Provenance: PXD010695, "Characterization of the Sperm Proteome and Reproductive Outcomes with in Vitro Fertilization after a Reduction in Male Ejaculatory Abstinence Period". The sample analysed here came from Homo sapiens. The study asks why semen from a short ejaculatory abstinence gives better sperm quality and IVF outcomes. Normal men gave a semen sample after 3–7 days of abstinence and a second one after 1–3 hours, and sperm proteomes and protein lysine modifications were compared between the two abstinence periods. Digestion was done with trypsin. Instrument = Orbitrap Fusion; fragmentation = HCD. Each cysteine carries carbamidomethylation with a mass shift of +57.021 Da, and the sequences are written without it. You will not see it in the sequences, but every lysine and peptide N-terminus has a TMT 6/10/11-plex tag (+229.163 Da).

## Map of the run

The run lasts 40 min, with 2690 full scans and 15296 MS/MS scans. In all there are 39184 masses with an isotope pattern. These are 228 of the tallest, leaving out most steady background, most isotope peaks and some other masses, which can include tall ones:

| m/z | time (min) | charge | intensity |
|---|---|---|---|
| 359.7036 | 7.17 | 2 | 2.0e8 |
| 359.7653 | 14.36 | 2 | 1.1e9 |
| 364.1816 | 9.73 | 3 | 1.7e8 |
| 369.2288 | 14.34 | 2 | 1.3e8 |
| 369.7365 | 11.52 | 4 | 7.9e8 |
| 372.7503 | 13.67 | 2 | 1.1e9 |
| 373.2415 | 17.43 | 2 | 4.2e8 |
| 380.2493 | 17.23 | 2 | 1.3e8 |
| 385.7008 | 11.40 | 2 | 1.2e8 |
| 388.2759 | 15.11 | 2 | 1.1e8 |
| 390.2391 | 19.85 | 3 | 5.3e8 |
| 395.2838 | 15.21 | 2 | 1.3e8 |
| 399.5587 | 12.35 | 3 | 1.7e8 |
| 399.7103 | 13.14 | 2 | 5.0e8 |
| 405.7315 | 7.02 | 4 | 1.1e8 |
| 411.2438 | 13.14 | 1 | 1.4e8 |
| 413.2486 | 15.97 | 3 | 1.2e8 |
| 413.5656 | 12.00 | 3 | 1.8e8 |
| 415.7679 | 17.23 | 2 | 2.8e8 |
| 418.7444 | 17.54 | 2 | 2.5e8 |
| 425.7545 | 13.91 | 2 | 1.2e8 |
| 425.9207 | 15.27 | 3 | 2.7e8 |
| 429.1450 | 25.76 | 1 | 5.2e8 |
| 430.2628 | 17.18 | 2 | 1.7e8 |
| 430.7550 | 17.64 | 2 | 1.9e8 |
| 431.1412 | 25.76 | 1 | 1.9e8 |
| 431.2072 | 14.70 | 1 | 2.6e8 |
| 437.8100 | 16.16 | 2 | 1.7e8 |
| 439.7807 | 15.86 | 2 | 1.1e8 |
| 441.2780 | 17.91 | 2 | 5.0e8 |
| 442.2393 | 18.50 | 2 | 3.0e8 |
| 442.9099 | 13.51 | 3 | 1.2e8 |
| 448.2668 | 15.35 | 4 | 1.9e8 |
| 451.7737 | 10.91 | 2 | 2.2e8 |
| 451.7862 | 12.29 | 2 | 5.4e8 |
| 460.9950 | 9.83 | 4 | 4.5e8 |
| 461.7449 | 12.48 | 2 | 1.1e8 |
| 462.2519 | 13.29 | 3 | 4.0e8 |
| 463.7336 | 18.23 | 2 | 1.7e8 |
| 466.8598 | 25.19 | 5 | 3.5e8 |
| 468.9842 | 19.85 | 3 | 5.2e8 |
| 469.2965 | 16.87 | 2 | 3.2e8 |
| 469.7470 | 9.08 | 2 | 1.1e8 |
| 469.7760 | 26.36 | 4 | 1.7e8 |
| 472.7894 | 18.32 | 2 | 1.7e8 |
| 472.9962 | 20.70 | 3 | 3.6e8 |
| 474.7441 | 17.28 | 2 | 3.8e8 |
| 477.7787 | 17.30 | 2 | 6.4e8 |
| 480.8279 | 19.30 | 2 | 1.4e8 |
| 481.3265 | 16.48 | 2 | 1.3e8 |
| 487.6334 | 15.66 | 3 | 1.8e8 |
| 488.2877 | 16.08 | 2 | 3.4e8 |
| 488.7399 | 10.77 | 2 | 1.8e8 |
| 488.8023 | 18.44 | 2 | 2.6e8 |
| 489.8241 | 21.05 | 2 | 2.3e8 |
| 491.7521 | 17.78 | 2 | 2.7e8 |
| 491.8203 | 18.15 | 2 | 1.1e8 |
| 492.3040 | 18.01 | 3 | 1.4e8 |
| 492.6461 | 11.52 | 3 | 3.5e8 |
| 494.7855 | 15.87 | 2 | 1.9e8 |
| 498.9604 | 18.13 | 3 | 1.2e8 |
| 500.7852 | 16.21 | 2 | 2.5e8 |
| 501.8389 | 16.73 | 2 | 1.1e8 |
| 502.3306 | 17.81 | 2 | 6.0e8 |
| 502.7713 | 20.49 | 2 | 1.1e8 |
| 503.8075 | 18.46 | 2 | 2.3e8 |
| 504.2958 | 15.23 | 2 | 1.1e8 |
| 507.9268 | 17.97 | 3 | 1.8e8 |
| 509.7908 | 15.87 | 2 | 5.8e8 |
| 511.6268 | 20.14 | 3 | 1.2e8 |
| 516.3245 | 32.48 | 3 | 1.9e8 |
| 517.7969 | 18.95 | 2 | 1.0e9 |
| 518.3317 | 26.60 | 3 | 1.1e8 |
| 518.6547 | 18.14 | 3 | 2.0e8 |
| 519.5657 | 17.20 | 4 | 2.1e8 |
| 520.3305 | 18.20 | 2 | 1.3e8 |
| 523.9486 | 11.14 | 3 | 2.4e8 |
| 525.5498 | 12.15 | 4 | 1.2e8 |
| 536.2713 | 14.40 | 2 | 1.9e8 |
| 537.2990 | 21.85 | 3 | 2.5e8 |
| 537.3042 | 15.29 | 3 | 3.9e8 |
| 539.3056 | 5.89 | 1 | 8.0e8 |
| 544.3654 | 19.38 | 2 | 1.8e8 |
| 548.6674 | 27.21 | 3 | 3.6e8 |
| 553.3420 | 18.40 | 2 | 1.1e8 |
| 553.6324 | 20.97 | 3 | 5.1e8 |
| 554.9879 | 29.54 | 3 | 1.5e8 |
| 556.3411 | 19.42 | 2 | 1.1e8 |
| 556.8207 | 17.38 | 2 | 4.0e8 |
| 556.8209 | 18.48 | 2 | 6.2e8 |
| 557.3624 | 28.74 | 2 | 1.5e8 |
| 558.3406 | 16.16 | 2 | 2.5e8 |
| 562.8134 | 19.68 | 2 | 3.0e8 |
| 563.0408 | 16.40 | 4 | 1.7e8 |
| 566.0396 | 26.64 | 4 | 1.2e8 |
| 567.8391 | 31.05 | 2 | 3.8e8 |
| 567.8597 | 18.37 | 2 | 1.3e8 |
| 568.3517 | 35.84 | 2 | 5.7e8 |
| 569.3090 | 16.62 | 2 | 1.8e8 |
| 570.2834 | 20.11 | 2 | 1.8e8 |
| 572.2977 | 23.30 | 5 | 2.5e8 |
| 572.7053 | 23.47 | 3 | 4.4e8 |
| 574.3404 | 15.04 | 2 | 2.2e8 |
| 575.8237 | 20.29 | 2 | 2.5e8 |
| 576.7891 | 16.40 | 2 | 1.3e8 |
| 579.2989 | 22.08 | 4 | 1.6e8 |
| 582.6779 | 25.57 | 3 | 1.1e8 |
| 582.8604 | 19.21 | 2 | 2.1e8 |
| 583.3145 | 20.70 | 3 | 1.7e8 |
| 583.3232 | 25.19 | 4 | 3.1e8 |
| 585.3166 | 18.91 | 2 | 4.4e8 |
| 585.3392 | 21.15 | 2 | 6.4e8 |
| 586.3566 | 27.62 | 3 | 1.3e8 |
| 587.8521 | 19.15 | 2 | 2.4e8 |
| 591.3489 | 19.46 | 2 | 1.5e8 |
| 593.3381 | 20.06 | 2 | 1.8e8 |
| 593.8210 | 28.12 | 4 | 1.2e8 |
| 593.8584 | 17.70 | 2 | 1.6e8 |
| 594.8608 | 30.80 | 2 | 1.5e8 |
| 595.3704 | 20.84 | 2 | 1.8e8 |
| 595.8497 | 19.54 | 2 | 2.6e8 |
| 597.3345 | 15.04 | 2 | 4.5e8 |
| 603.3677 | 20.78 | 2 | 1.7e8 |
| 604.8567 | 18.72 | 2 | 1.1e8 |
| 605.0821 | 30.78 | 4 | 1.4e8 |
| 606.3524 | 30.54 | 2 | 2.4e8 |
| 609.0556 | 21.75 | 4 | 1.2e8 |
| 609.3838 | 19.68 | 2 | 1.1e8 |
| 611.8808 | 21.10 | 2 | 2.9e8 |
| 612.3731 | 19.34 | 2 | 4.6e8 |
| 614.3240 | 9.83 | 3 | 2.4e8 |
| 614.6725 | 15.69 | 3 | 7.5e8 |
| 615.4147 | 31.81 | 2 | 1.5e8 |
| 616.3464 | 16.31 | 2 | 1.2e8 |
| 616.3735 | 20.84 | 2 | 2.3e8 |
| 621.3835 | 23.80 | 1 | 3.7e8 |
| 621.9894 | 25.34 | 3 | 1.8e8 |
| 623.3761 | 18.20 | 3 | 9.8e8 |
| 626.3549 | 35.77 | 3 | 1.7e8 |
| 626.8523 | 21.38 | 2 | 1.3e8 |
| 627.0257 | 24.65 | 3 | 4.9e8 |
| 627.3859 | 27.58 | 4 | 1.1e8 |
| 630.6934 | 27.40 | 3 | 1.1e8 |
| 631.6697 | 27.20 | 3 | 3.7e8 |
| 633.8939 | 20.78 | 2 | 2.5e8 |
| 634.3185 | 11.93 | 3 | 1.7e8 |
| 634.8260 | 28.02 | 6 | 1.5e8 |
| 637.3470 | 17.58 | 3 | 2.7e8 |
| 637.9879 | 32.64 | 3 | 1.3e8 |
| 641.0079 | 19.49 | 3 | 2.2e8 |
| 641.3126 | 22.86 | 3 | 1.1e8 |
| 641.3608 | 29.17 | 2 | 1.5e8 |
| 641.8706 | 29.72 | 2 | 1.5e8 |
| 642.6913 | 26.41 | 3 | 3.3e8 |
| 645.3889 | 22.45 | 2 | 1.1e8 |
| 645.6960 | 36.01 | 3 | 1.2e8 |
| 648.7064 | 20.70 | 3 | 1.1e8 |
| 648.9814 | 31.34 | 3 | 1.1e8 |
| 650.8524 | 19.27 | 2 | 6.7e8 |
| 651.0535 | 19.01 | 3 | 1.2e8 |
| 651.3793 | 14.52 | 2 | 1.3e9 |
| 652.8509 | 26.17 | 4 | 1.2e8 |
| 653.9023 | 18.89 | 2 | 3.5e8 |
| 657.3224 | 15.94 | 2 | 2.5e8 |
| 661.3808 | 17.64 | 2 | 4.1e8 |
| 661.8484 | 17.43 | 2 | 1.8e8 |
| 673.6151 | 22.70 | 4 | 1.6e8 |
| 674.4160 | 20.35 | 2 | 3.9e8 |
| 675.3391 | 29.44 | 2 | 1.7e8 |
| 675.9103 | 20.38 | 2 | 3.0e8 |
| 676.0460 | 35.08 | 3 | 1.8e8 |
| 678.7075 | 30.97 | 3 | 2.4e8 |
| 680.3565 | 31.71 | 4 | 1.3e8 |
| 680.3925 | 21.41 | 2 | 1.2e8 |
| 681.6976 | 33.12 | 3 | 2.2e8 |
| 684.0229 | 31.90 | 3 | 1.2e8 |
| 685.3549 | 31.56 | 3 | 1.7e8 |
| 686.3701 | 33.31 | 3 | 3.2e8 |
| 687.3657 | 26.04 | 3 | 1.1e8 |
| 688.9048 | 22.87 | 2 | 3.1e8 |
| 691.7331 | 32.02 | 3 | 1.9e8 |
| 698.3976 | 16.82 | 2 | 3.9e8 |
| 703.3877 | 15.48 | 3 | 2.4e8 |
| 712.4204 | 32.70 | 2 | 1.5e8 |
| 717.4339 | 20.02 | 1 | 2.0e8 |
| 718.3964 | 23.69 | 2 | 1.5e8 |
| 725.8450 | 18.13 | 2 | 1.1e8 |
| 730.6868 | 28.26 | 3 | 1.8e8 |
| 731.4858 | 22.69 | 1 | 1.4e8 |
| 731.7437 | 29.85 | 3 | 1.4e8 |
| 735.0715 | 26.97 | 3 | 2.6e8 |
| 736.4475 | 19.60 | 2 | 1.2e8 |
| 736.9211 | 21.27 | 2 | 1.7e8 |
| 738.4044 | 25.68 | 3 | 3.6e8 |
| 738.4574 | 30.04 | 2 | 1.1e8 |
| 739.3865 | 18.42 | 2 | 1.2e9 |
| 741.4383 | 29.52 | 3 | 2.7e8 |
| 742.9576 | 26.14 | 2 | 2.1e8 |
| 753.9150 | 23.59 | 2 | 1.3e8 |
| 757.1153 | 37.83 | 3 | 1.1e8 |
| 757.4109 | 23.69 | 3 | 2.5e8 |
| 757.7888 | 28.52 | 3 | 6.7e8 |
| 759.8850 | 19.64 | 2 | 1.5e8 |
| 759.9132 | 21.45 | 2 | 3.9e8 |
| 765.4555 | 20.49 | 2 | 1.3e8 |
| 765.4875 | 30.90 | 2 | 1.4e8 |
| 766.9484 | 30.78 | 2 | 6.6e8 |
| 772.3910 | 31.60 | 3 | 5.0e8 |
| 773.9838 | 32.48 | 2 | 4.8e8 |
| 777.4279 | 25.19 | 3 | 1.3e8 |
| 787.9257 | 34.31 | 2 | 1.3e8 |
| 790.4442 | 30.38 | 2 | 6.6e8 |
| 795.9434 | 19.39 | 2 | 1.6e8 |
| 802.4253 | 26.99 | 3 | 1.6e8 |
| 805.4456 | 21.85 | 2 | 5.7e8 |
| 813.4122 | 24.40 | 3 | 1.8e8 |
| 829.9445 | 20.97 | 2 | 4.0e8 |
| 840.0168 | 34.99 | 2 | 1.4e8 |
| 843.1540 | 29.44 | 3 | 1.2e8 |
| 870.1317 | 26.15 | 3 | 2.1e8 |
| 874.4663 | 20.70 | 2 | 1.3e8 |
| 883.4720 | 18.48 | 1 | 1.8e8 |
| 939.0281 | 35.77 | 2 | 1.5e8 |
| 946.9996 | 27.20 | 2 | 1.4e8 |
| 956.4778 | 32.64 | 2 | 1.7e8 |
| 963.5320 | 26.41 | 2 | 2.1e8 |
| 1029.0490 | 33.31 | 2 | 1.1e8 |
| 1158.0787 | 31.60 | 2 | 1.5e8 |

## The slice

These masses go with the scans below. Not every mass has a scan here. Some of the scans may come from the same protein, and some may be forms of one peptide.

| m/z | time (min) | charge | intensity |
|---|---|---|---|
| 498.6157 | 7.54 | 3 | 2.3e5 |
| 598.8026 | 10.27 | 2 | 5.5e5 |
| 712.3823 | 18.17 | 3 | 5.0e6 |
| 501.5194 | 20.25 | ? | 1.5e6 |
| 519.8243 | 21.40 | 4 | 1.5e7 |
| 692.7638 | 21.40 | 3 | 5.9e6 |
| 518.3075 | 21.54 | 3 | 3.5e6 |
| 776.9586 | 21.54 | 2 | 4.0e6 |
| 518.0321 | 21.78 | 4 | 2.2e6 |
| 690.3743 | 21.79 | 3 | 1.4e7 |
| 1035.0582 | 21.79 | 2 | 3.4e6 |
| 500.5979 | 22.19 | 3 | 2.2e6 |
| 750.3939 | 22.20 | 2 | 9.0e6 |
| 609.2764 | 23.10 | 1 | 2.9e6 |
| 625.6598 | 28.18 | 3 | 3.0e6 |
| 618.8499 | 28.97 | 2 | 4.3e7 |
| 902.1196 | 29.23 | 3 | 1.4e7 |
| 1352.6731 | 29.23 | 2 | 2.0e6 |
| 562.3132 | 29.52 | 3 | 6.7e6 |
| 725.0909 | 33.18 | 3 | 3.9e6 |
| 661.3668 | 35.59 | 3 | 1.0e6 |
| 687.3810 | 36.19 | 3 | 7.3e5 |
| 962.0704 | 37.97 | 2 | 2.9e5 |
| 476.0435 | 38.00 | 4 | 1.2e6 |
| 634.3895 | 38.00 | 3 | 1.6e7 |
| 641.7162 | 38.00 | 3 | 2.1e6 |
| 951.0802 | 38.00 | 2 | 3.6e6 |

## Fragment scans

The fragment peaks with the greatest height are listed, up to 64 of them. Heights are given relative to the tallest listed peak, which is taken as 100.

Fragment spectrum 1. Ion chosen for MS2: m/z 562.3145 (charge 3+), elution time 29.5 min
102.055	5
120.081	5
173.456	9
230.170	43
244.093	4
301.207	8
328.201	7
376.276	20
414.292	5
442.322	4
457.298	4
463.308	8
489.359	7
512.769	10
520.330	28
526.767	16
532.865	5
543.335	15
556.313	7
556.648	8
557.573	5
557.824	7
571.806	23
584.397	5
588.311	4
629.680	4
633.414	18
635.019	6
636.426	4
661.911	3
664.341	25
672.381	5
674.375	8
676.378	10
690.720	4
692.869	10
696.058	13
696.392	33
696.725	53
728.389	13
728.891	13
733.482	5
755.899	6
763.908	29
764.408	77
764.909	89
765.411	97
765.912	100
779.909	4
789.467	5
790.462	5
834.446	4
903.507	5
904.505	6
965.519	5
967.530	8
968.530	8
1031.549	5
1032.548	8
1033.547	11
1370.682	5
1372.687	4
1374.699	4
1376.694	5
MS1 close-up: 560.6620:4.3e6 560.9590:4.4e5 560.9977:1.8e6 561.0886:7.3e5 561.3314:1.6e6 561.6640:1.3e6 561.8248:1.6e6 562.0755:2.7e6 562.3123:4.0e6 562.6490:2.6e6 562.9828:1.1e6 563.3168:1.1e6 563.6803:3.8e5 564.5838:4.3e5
Annotation:
- y1, 376.276
- y2, 463.308
- y3, 520.330
- y4, 633.414
- y9(2+), 571.806
- y11(2+), 692.869
- b1, 301.207
- b2, 414.292
- b3, 543.335
- b4, 674.375
- parent-H2O(3+), 556.313
- immonium E, 102.055
- tag ion, 230.170
- parent-H2O(3+)+i, 556.648
Leading candidate: AIEMLGGELGSK + a sodium ion in place of a proton (+21.982 Da) (site open), 90%
From: Fumarate hydratase, mitochondrial (FH, P07954)

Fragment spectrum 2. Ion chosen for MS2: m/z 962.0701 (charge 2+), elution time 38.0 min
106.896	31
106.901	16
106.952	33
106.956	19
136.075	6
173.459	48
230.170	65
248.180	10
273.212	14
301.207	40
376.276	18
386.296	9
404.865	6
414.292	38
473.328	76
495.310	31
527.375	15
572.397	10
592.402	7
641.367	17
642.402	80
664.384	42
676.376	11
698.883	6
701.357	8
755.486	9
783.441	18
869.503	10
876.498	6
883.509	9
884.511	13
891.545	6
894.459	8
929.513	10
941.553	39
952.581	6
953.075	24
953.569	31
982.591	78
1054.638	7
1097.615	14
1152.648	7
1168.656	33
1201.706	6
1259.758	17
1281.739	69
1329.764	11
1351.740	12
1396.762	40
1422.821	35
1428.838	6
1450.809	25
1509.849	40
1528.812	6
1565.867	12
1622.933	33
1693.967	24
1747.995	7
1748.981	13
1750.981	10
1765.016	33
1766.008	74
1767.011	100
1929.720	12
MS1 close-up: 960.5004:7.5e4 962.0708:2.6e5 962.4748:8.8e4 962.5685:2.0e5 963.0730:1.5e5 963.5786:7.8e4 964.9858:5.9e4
Annotation: -
Leading candidate: no reliable match

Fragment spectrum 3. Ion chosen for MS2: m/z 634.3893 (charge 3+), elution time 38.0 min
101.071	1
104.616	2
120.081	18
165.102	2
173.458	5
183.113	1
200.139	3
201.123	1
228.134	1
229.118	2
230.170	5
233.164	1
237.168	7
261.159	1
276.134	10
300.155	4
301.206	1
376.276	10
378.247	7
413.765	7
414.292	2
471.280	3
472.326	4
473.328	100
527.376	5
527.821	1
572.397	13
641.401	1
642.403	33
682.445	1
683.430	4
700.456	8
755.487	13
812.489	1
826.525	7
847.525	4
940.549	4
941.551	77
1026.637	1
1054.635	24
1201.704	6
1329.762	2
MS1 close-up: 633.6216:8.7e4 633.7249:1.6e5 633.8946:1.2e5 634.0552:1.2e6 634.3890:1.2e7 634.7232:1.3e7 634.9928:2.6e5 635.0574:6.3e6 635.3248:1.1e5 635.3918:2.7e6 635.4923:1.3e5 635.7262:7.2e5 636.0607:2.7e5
Annotation:
- y1, 376.276
- y2, 473.328
- y2(2+), 237.168
- y3, 572.397
- y4, 700.456
- y5, 847.525
- b1, 301.206
- b2, 414.292
- b3, 527.376
- b4, 642.403
- b5, 755.487
- b6, 826.525
- b7, 941.551
- b8, 1054.635
- b9, 1201.704
- b10, 1329.762
- y4-H2O, 682.445
- y4-NH3, 683.430
- a8, 1026.637
- internal QV-CO, 200.139
- internal LD-CO, 201.123
- internal QV, 228.134
- internal LD, 229.118
- internal LF-CO, 233.164
- internal LF, 261.159
- internal FQ, 276.134
- internal DIA, 300.155
- immonium Q, 101.071
- immonium F, 120.081
- tag ion, 230.170
Leading candidate: ALLDIADLFQVPK, 99%
From: Carnitine O-palmitoyltransferase 1, muscle isoform (CPT1B, Q92523)

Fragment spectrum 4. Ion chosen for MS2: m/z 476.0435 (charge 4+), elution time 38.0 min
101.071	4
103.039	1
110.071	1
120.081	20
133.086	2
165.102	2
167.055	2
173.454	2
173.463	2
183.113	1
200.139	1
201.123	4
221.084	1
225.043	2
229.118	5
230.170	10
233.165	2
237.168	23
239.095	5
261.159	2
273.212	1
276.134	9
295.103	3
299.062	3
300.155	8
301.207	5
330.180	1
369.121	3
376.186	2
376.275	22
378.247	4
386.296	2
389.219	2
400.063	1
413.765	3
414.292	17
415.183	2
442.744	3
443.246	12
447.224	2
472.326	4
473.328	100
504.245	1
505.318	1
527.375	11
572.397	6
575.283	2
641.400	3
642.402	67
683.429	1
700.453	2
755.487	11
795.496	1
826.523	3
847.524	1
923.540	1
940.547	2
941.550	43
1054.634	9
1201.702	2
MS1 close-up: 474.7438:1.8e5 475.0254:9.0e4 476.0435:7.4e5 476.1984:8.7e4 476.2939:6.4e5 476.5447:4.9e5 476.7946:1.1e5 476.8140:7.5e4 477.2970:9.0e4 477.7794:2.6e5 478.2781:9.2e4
The same neutral mass as scan 3, in a different charge state and at about the same time. The peaks in common include scan 3's b8, b9, y1, y2, y2(2+), y3, y4 and y5.
Annotation:
- y1, 376.275
- y2, 473.328
- y2(2+), 237.168
- y3, 572.397
- y4, 700.453
- y5, 847.524
- b1, 301.207
- b2, 414.292
- b3, 527.375
- b4, 642.402
- b5, 755.487
- b6, 826.523
- b7, 941.550
- b8, 1054.634
- b9, 1201.702
- y4-NH3, 683.429
- b7-H2O, 923.540
- a1, 273.212
- a2, 386.296
- internal LD-CO, 201.123
- internal LD, 229.118
- internal LF-CO, 233.165
- internal LF, 261.159
- internal FQ, 276.134
- internal DIA, 300.155
- internal DLF, 376.186
- internal LFQ, 389.219
- internal DIAD, 415.183
- internal ADLF, 447.224
- internal DLFQ, 504.245
- immonium Q, 101.071
- immonium F, 120.081
- tag ion, 230.170
Leading candidate: ALLDIADLFQVPK, 99%
From: Carnitine O-palmitoyltransferase 1, muscle isoform (CPT1B, Q92523)

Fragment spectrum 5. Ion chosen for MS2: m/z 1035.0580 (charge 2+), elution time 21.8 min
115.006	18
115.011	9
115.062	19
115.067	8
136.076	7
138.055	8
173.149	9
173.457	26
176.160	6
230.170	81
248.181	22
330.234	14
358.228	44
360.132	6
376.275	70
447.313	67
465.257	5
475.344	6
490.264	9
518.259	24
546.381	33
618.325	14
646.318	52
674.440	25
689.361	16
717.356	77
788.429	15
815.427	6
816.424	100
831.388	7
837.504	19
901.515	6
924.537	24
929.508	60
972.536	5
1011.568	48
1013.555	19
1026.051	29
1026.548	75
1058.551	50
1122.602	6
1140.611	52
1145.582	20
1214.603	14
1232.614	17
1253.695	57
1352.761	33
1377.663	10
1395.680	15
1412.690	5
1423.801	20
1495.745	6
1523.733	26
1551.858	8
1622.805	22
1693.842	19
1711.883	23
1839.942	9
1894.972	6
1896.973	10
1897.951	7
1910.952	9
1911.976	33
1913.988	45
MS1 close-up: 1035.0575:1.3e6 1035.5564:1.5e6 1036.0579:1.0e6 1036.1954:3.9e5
Annotation:
- y1, 376.275
- y2, 447.313
- y3, 546.381
- y4, 674.440
- y5, 837.504
- y6, 924.537
- y7, 1011.568
- y8, 1140.611
- y9, 1253.695
- y10, 1352.761
- y11, 1423.801
- y12, 1551.858
- y13, 1711.883
- b1, 358.228
- b2, 518.259
- b3, 646.318
- b4, 717.356
- b5, 816.424
- b6, 929.508
- b7, 1058.551
- b8, 1145.582
- b9, 1232.614
- b10, 1395.680
- b11, 1523.733
- b12, 1622.805
- b13, 1693.842
- y8-H2O, 1122.602
- b9-H2O, 1214.603
- b10-H2O, 1377.663
- a1, 330.234
- a2, 490.264
- a3, 618.325
- a4, 689.361
- a5, 788.429
- a6, 901.515
- a11, 1495.745
- parent-H2O(2+), 1026.051
- parent-NH3(2+), 1026.548
- internal CQA, 360.132
- immonium Y, 136.076
- tag ion, 230.170
Leading candidate: QCQAVIESSYQVAK, 99%
From: Carnitine O-palmitoyltransferase 1, muscle isoform (CPT1B, Q92523)

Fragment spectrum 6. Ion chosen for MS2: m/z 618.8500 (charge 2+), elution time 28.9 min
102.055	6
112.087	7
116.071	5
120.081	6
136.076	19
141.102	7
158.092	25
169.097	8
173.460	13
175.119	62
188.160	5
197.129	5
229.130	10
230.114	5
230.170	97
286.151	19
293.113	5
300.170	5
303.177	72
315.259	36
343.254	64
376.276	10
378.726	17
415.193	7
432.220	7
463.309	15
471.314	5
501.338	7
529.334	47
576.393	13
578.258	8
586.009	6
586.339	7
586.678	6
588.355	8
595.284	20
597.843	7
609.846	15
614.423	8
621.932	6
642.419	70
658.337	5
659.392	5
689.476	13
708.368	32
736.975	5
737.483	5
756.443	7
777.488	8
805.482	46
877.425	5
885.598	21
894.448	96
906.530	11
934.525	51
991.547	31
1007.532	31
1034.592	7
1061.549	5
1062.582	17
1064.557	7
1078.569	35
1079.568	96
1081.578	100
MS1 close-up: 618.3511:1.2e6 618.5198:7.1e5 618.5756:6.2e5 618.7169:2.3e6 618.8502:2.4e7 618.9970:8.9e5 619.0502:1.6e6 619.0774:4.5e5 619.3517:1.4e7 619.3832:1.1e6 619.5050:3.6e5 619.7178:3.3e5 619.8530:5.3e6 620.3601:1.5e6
Annotation:
- y1, 175.119
- y3, 303.177
- y4, 432.220
- y5, 595.284
- y6, 708.368
- y7, 894.448
- b1, 343.254
- b2, 529.334
- b3, 642.419
- b4, 805.482
- b5, 934.525
- b6, 991.547
- b7, 1062.582
- y1-NH3, 158.092
- y2-NH3, 229.130
- y3-NH3, 286.151
- y4-NH3, 415.193
- y5-NH3, 578.258
- y7-NH3, 877.425
- a1, 315.259
- a2, 501.338
- a3, 614.423
- a4, 777.488
- a5, 906.530
- a7, 1034.592
- parent-H2O(2+), 609.846
- internal YE, 293.113
- internal WL, 300.170
- immonium E, 102.055
- immonium R-NH3, 112.087
- immonium Y, 136.076
- tag ion, 230.170
Leading candidate: LWLYEGAR, 99%
From: Carnitine O-palmitoyltransferase 1, muscle isoform (CPT1B, Q92523)

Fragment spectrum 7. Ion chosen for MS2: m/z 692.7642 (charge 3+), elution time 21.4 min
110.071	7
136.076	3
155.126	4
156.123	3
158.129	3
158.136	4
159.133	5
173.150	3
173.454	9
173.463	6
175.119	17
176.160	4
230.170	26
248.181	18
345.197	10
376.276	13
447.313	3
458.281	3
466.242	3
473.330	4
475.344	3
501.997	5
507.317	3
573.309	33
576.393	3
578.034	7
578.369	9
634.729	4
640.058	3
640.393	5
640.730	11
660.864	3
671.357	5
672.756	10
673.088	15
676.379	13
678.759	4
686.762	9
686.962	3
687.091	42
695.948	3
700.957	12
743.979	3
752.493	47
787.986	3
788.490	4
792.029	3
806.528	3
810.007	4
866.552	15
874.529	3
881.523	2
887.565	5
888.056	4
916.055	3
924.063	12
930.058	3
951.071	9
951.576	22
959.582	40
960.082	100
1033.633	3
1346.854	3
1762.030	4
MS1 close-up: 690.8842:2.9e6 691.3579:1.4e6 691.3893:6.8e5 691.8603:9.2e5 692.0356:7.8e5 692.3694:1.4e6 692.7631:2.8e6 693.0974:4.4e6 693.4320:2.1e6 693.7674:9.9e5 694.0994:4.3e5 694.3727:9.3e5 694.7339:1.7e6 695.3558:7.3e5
Annotation:
- y1, 175.119
- y3, 466.242
- y5, 676.379
- y6, 1033.633
- y7(2+), 695.948
- y8(2+), 752.493
- y8(3+), 501.997
- y9(2+), 810.007
- y10(2+), 866.552
- y10(3+), 578.034
- b1, 345.197
- b2, 458.281
- b3, 573.309
- b6(2+), 700.957
- b9(2+), 887.565
- y8-NH3(2+), 743.979
- parent-H2O(3+), 686.762
- parent-NH3(3+), 687.091
- immonium Y, 136.076
- tag ion, 230.170
- y10(3+)+i, 578.369
Leading candidate: DLDLKKPIYQR, 99%
From: S-adenosylmethionine synthase isoform type-2 (MAT2A, P31153)

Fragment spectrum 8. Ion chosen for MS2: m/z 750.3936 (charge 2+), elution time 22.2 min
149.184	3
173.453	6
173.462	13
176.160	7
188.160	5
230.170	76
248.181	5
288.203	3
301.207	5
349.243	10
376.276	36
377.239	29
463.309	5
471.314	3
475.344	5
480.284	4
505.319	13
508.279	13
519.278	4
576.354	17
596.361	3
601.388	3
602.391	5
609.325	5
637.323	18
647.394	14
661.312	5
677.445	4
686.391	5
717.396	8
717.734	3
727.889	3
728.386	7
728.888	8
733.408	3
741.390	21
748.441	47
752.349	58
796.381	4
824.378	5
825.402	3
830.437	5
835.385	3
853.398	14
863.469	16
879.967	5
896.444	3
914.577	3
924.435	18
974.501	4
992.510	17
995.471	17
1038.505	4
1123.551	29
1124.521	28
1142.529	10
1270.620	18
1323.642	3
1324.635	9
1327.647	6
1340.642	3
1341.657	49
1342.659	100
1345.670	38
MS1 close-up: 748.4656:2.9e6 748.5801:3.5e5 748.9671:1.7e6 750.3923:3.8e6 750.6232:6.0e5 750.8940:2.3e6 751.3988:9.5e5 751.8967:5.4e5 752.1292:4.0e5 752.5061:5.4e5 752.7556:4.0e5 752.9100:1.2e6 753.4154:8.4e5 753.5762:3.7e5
Annotation:
- y1, 376.276
- y2, 505.319
- y3, 576.354
- y4, 647.394
- y5, 748.441
- y6, 863.469
- y7, 992.510
- y8, 1123.551
- b1, 377.239
- b2, 508.279
- b3, 637.323
- b4, 752.349
- b5, 853.398
- b6, 924.435
- b7, 995.471
- b8, 1124.521
- y7-H2O, 974.501
- b5-H2O, 835.385
- a1, 349.243
- a2, 480.284
- a3, 609.325
- a5, 825.402
- a6, 896.444
- parent-H2O(2+), 741.390
- tag ion, 230.170
Leading candidate: FMEDTAAEK, 99%
From: Aminoacylase-1 (ACY1, Q03154)

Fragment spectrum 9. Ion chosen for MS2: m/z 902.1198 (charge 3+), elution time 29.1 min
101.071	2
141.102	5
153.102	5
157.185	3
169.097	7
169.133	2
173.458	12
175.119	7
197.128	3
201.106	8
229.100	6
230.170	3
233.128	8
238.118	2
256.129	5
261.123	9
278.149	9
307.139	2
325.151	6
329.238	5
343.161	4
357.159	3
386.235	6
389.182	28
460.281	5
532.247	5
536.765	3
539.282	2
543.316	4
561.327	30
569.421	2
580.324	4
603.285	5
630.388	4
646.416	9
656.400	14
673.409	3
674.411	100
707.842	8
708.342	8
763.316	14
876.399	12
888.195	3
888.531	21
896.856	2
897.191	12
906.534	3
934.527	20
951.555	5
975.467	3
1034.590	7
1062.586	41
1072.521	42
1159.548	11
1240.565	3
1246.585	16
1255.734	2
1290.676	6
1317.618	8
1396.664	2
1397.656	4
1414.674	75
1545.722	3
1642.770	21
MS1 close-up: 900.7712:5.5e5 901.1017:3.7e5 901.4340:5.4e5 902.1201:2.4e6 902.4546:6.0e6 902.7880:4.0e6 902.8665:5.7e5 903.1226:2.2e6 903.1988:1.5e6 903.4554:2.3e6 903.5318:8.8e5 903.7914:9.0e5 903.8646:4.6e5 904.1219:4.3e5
Annotation:
- y1, 175.119
- y4(2+), 238.118
- y5, 532.247
- y6, 603.285
- y7, 763.316
- y8, 876.399
- y9, 975.467
- y10, 1072.521
- y10(2+), 536.765
- y11, 1159.548
- y12, 1246.585
- y13, 1317.618
- y14, 1414.674
- y14(2+), 707.842
- y15, 1545.722
- y16, 1642.770
- b1, 329.238
- b2, 460.281
- b3, 561.327
- b4, 674.411
- b6, 934.527
- b7, 1062.586
- b9, 1290.676
- y14-H2O, 1396.664
- y14-NH3, 1397.656
- b3-H2O, 543.316
- b4-H2O, 656.400
- a4, 646.416
- a6, 906.534
- a7, 1034.590
- internal PA-CO, 141.102
- internal PA, 169.097
- internal PV-CO, 169.133
- internal PV, 197.128
- internal PM-CO, 201.106
- internal PM, 229.100
- internal PY-CO, 233.128
- internal PAS, 256.129
- internal PY, 261.123
- internal PASS, 343.161
- internal QPM, 357.159
- internal PYQ, 389.182
- internal PASSPV, 539.282
- immonium Q, 101.071
- tag ion, 230.170
- y14(2+)+i, 708.342
Leading candidate: VMTIPYQPMPASSPVICAGGQDR, 99%
From: Poly(rC)-binding protein 1 (PCBP1, Q15365)

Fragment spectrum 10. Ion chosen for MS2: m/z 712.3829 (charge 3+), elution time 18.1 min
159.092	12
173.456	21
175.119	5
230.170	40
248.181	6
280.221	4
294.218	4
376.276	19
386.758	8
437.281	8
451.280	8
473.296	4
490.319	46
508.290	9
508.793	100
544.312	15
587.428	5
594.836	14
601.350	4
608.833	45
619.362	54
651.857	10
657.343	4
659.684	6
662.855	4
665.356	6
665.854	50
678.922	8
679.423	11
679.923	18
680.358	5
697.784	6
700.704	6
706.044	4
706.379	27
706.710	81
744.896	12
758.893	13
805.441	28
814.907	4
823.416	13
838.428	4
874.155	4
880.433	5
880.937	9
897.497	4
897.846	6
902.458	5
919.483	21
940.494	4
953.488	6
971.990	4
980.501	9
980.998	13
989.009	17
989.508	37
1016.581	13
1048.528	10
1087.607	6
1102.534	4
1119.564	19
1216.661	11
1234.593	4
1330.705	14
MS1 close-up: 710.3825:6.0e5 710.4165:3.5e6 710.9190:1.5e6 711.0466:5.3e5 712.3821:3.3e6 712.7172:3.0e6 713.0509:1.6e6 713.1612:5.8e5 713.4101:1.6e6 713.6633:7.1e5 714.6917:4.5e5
Annotation:
- y1, 376.276
- y2, 490.319
- y3, 619.362
- y4, 805.441
- y5, 919.483
- y6, 1048.528
- y7, 1119.564
- y8, 1234.593
- b1, 587.428
- b1(2+), 294.218
- b3(2+), 386.758
- b4(2+), 451.280
- b5, 1016.581
- b5(2+), 508.793
- b6, 1087.607
- b6(2+), 544.312
- b7, 1216.661
- b7(2+), 608.833
- b8, 1330.705
- b8(2+), 665.854
- b9(2+), 758.893
- b10(2+), 823.416
- b11(2+), 880.433
- y2-NH3, 473.296
- y3-H2O, 601.350
- y5-NH3, 902.458
- y7-NH3, 1102.534
- b8-NH3(2+), 657.343
- b10-NH3(2+), 814.907
- parent-H2O(3+), 706.379
- parent-NH3(3+), 706.710
- immonium W, 159.092
- tag ion, 230.170
- b11(2+)+i, 880.937
Leading candidate: KANEDAENWENK, 99%
From: Testis-specific gene 10 protein (TSGA10, Q9BZW7)

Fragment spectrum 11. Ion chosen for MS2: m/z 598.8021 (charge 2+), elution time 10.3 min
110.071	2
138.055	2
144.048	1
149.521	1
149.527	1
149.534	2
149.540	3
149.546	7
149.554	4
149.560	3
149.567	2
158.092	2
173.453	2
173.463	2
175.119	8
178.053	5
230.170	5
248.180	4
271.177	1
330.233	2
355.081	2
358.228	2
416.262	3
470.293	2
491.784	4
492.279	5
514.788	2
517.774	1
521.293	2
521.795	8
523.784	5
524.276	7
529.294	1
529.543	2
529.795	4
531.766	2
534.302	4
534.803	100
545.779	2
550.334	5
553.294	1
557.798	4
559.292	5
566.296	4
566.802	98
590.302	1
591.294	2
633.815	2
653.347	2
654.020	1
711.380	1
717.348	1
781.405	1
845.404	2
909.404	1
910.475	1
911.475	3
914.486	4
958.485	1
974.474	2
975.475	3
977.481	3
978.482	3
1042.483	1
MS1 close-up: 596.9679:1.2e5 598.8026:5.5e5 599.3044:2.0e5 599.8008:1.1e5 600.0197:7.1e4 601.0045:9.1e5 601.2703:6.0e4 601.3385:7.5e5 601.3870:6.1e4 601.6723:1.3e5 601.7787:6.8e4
Annotation:
- y1, 175.119
- y3, 416.262
- b1, 358.228
- b5, 909.404
- y1-NH3, 158.092
- y2-NH3, 271.177
- b4-CH4SO, 717.348
- b5-CH4SO, 845.404
- b6-CH4SO, 958.485
- a1, 330.233
- parent-CH4SO(2+), 566.802
- tag ion, 230.170
Leading candidate: QM(ox)M(ox)EQLR, 90%
From: Testis-specific gene 10 protein (TSGA10, Q9BZW7)

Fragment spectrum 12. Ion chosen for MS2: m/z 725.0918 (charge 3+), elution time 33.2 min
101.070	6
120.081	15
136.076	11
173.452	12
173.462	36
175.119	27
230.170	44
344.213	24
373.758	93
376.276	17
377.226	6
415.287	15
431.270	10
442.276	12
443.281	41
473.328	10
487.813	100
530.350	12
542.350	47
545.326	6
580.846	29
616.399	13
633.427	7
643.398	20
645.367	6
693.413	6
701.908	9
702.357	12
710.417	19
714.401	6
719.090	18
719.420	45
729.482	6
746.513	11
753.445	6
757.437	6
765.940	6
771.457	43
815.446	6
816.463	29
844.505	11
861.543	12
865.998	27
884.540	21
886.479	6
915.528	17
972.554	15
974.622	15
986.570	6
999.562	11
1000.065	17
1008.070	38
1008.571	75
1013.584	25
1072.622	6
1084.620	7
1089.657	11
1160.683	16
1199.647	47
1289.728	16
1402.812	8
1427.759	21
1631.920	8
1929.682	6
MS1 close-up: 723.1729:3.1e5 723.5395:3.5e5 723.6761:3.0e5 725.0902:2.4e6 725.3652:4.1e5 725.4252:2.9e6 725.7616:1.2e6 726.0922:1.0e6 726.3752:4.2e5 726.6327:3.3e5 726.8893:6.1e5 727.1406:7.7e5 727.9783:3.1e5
Annotation:
- y1, 175.119
- y3, 633.427
- y4, 746.513
- y4(2+), 373.758
- y5, 861.543
- y5(2+), 431.270
- y6, 974.622
- y6(2+), 487.813
- y7, 1089.657
- y7(2+), 545.326
- y8, 1160.683
- y8(2+), 580.846
- y9, 1289.728
- y9(2+), 645.367
- y10, 1402.812
- y10(2+), 701.908
- y11(2+), 765.940
- y12, 1631.920
- y12(2+), 816.463
- y13(2+), 865.998
- y14(2+), 915.528
- b1, 344.213
- b2, 443.281
- b3, 542.350
- b4, 643.398
- b5, 771.457
- b6, 884.540
- b7, 1013.584
- b8, 1084.620
- b9, 1199.647
- b11, 1427.759
- y3-NH3, 616.399
- y4-NH3, 729.482
- y5-NH3, 844.505
- y7-NH3, 1072.622
- b5-H2O, 753.445
- a2, 415.287
- parent-H2O(3+), 719.090
- parent-NH3(3+), 719.420
- immonium Q, 101.070
- tag ion, 230.170
Leading candidate: NVVTQLEADLDITKR, 99%
From: Testis-specific gene 10 protein (TSGA10, Q9BZW7)

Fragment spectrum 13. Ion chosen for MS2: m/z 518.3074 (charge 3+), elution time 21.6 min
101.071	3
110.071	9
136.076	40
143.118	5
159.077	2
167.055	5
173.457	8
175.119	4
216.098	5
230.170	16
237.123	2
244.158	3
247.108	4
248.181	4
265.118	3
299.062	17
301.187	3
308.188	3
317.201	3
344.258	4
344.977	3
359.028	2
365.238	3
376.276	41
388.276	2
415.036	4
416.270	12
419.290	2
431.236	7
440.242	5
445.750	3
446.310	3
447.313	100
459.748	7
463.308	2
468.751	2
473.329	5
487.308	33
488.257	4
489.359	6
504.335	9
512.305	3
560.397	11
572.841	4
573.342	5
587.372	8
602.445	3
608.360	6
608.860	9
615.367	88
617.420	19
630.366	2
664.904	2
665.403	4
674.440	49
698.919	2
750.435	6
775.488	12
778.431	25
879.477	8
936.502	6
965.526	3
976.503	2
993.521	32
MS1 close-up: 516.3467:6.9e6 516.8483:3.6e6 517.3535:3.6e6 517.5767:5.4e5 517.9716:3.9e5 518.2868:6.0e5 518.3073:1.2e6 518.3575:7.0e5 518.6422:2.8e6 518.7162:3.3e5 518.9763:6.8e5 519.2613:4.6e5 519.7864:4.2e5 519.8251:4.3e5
Annotation:
- y1, 376.276
- y2, 447.313
- y3, 560.397
- y4, 617.420
- y5, 674.440
- y6, 775.488
- b1, 317.201
- b2, 416.270
- b3, 487.308
- b4, 615.367
- b5, 778.431
- b6, 879.477
- b7, 936.502
- b8, 993.521
- b8-NH3, 976.503
- a2, 388.276
- a4, 587.372
- a5, 750.435
- a8, 965.526
- parent-H2O(3+), 512.305
- internal TG, 159.077
- internal TGG, 216.098
- internal YT-CO, 237.123
- internal YT-H2O, 247.108
- internal YT, 265.118
- immonium Q, 101.071
- immonium Y, 136.076
- tag ion, 230.170
Leading candidate: SVAQYTGGIAK, 99%
From: Mitochondrial-processing peptidase subunit alpha (PMPCA, Q10713)

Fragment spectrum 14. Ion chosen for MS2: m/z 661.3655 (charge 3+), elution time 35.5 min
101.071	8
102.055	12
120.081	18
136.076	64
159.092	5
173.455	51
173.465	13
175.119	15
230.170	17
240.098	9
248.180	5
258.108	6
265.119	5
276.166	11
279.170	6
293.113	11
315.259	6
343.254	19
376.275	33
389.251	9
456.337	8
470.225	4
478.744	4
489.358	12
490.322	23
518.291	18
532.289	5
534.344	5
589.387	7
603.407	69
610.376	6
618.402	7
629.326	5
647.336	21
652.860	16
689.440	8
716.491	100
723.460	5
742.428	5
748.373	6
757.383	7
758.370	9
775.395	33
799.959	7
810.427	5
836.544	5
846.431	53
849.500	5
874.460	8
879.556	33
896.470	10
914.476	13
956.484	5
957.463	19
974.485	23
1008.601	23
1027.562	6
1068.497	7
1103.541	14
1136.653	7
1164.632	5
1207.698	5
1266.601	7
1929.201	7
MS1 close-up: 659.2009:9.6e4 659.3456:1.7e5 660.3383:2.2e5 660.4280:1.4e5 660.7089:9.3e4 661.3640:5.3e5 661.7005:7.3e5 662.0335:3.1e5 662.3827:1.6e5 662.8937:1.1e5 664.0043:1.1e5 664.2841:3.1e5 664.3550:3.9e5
Annotation:
- y1, 175.119
- y2, 276.166
- y3, 389.251
- y4, 518.291
- y5, 647.336
- y6, 775.395
- y7, 846.431
- y8, 974.485
- y9, 1103.541
- y10, 1266.601
- b1, 343.254
- b2, 490.322
- b3, 603.407
- b4, 716.491
- b5, 879.556
- b6, 1008.601
- b7, 1136.653
- b8, 1207.698
- y5-H2O, 629.326
- y6-H2O, 757.383
- y6-NH3, 758.370
- y8-H2O, 956.484
- y8-NH3, 957.463
- y8-H2O(2+), 478.744
- a1, 315.259
- internal EQ-H2O, 240.098
- internal EQ, 258.108
- internal YE-CO, 265.119
- internal YE, 293.113
- immonium Q, 101.071
- immonium E, 102.055
- immonium F, 120.081
- immonium Y, 136.076
- tag ion, 230.170
Leading candidate: IFLLYEQAQEEITR, 99%
From: Testis-specific gene 10 protein (TSGA10, Q9BZW7)

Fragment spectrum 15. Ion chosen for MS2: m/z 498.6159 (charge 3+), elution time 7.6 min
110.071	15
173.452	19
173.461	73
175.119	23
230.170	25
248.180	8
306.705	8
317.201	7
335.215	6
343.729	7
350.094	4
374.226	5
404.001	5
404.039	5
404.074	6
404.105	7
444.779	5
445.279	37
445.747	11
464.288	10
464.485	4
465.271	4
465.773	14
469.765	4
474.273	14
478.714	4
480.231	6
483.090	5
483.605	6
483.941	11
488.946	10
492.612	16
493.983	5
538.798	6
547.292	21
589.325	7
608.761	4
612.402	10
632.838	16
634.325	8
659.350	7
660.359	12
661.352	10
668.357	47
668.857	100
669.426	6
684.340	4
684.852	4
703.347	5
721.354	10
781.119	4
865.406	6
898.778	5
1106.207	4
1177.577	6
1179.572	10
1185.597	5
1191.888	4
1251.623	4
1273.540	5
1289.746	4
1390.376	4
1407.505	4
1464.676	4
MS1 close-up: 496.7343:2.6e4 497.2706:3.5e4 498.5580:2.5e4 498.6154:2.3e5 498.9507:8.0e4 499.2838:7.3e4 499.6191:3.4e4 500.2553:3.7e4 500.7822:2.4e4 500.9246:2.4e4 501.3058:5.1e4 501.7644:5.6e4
Annotation:
- y1, 175.119
- y4(2+), 343.729
- y7(2+), 474.273
- y8(2+), 538.798
- y9(2+), 589.325
- b1, 317.201
- b3, 547.292
- b4, 634.325
- b5, 721.354
- b7, 865.406
- b9(2+), 660.359
- y3-NH3, 612.402
- y3-NH3(2+), 306.705
- y4-NH3, 669.426
- y4-NH3(2+), 335.215
- y7-H2O(2+), 465.271
- b5-H2O, 703.347
- parent-H2O(3+), 492.612
- tag ion, 230.170
Leading candidate: STESSSGPKR, 99%
From: Ataxin-2 (ATXN2, Q99700)

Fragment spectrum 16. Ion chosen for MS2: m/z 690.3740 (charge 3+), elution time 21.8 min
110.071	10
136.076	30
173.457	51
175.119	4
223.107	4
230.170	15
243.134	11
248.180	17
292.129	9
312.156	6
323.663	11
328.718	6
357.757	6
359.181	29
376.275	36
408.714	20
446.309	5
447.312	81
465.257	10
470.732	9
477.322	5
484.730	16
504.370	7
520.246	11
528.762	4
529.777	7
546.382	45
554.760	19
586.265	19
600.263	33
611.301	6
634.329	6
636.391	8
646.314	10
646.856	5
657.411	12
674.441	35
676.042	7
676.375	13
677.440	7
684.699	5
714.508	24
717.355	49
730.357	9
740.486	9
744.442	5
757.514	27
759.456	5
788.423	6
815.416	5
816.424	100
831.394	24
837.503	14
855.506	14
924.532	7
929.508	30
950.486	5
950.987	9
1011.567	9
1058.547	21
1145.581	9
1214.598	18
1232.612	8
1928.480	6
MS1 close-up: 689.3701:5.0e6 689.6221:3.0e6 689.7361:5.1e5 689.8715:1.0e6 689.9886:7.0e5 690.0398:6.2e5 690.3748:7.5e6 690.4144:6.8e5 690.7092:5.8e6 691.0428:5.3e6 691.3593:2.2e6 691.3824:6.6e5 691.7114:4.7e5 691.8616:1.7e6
The same neutral mass as scan 5, in a different charge state and at about the same time. Shared peaks include scan 5's b9, y1, y2, y3, y4, y5, y6 and y7.
Annotation:
- y1, 376.275
- y2, 447.312
- y3, 546.382
- y4, 674.441
- y5, 837.503
- y6, 924.532
- y7, 1011.567
- b3, 646.314
- b4, 717.355
- b5, 816.424
- b6, 929.508
- b7, 1058.547
- b8, 1145.581
- b9, 1232.612
- y4-NH3, 657.411
- b9-H2O, 1214.598
- a5, 788.423
- parent-NH3(3+), 684.699
- internal IE, 243.134
- internal YQ, 292.129
- immonium Y, 136.076
- tag ion, 230.170
Leading candidate: QCQAVIESSYQVAK, 99%
From: Carnitine O-palmitoyltransferase 1, muscle isoform (CPT1B, Q92523)

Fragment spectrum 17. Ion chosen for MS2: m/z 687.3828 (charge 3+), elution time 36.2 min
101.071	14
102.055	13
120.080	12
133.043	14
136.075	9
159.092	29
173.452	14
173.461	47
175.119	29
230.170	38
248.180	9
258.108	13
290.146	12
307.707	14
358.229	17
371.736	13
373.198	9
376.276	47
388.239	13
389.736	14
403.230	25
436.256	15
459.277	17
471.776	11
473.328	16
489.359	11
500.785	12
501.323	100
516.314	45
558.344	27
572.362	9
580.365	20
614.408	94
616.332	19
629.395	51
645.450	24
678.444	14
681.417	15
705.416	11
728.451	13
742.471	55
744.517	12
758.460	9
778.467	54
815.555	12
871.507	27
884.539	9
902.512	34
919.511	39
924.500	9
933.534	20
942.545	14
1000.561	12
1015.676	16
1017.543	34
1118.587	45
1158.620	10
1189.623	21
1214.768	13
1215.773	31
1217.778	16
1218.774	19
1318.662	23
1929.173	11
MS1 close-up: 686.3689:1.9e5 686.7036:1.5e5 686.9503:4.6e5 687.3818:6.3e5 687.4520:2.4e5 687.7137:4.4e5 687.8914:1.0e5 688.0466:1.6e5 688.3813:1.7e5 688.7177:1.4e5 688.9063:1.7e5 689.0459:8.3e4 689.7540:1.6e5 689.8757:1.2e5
Annotation:
- y1, 175.119
- y2, 290.146
- y3, 403.230
- y4, 516.314
- y5, 629.395
- y7, 902.512
- y8, 1017.543
- y9, 1118.587
- y10, 1189.623
- b2, 388.239
- b3, 501.323
- b4, 614.408
- b5, 742.471
- b6, 871.507
- b7, 942.545
- b9, 1158.620
- b10, 1318.662
- a3, 473.328
- internal QE, 258.108
- immonium Q, 101.071
- immonium E, 102.055
- immonium C(cam), 133.043
- tag ion, 230.170
Leading candidate: SALLQEATDCLILLDR, 99%
From: TELO2-interacting protein 2 (TTI2, Q6NXR4)

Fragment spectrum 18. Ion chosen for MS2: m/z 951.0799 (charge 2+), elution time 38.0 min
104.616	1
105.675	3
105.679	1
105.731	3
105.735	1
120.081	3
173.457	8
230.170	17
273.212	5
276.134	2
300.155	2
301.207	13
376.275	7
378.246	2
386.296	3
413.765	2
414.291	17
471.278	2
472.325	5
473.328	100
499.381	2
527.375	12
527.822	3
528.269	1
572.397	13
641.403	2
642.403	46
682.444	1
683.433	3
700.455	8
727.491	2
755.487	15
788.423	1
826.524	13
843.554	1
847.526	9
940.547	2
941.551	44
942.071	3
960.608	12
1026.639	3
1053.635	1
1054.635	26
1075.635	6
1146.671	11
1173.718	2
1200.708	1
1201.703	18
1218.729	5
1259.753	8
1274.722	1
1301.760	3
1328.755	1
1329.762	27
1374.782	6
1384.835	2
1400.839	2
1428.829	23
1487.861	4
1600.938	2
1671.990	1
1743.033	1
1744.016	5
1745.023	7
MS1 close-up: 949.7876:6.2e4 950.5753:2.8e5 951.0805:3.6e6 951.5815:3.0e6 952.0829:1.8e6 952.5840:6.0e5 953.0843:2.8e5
Same neutral mass as scan 4, at another charge and at about the same time. Shared peaks include that scan's b7, b8, b9, y1, y2, y3, y4 and y5.
Annotation:
- y1, 376.275
- y2, 473.328
- y3, 572.397
- y4, 700.455
- y5, 847.526
- y6, 960.608
- y7, 1075.635
- y8, 1146.671
- y9, 1259.753
- y10, 1374.782
- y11, 1487.861
- y12, 1600.938
- b1, 301.207
- b2, 414.291
- b3, 527.375
- b4, 642.403
- b5, 755.487
- b6, 826.524
- b7, 941.551
- b8, 1054.635
- b9, 1201.703
- b10, 1329.762
- b11, 1428.829
- y4-H2O, 682.444
- y4-NH3, 683.433
- a1, 273.212
- a2, 386.296
- a3, 499.381
- a5, 727.491
- a8, 1026.639
- a10, 1301.760
- a11, 1400.839
- parent-H2O(2+), 942.071
- internal FQ, 276.134
- internal DIA, 300.155
- immonium F, 120.081
- tag ion, 230.170
Leading candidate: ALLDIADLFQVPK, 99%
From: Carnitine O-palmitoyltransferase 1, muscle isoform (CPT1B, Q92523)

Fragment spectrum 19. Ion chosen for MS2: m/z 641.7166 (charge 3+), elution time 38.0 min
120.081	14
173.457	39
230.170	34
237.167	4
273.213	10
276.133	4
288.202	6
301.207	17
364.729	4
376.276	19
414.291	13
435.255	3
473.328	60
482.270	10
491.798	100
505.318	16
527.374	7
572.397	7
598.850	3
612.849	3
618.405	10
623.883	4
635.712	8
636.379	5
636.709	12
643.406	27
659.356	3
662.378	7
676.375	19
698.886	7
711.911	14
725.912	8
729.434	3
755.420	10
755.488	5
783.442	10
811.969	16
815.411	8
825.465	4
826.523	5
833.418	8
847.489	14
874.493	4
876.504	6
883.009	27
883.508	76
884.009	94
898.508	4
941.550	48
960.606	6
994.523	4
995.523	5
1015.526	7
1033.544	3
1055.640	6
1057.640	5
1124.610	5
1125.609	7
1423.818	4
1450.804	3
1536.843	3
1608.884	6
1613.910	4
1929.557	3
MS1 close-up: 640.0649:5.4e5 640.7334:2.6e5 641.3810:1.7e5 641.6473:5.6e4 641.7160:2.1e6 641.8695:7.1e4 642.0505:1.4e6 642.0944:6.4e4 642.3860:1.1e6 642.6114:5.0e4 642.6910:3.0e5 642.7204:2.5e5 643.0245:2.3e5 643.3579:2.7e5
Annotation: -
Leading candidate: no reliable match

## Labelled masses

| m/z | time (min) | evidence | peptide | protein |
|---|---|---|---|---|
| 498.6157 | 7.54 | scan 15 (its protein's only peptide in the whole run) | STESSSGPKR | ATXN2 (rests on one peptide) |
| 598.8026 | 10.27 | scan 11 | QM(ox)M(ox)EQLR | TSGA10 |
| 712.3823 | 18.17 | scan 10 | KANEDAENWENK | TSGA10 |
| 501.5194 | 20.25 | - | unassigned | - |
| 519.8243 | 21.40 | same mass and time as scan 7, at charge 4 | DLDLKKPIYQR | MAT2A |
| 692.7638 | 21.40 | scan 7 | DLDLKKPIYQR | MAT2A |
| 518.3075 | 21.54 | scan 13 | SVAQYTGGIAK | PMPCA |
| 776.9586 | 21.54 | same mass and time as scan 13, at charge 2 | SVAQYTGGIAK | PMPCA |
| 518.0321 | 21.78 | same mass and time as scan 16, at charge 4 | QCQAVIESSYQVAK | CPT1B |
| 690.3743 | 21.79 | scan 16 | QCQAVIESSYQVAK | CPT1B |
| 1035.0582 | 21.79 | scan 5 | QCQAVIESSYQVAK | CPT1B |
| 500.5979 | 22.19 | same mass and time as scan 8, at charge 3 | FMEDTAAEK | ACY1 |
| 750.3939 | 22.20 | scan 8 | FMEDTAAEK | ACY1 |
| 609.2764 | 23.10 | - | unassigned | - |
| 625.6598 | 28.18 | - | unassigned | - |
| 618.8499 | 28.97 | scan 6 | LWLYEGAR | CPT1B |
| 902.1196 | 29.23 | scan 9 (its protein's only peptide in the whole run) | VMTIPYQPMPASSPVICAGGQDR | PCBP1 (rests on one peptide) |
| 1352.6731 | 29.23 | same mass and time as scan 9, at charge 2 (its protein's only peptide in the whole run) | VMTIPYQPMPASSPVICAGGQDR | PCBP1 (rests on one peptide) |
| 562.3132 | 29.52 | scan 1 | AIEMLGGELGSK + a sodium ion in place of a proton (+21.982 Da) (site open) | FH |
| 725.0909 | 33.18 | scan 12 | NVVTQLEADLDITKR | TSGA10 |
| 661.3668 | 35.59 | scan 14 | IFLLYEQAQEEITR | TSGA10 |
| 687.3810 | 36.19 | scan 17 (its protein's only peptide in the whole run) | SALLQEATDCLILLDR | TTI2 (rests on one peptide) |
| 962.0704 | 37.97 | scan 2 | unassigned | - |
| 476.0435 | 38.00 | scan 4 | ALLDIADLFQVPK | CPT1B |
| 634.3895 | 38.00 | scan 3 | ALLDIADLFQVPK | CPT1B |
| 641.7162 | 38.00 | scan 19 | unassigned | - |
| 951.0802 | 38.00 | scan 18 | ALLDIADLFQVPK | CPT1B |

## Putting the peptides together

- Scans 3, 4, 5, 6, 16 and 18: 3 peptides of Carnitine O-palmitoyltransferase 1, muscle isoform (CPT1B, Q92523). These scans cover residues 346-353, 525-538 and 757-769 of its 772 residues.
- Scans 10, 11, 12 and 14: 4 peptides of Testis-specific gene 10 protein (TSGA10, Q9BZW7). These scans cover residues 64-77, 412-430 and 618-632 of its 698 residues.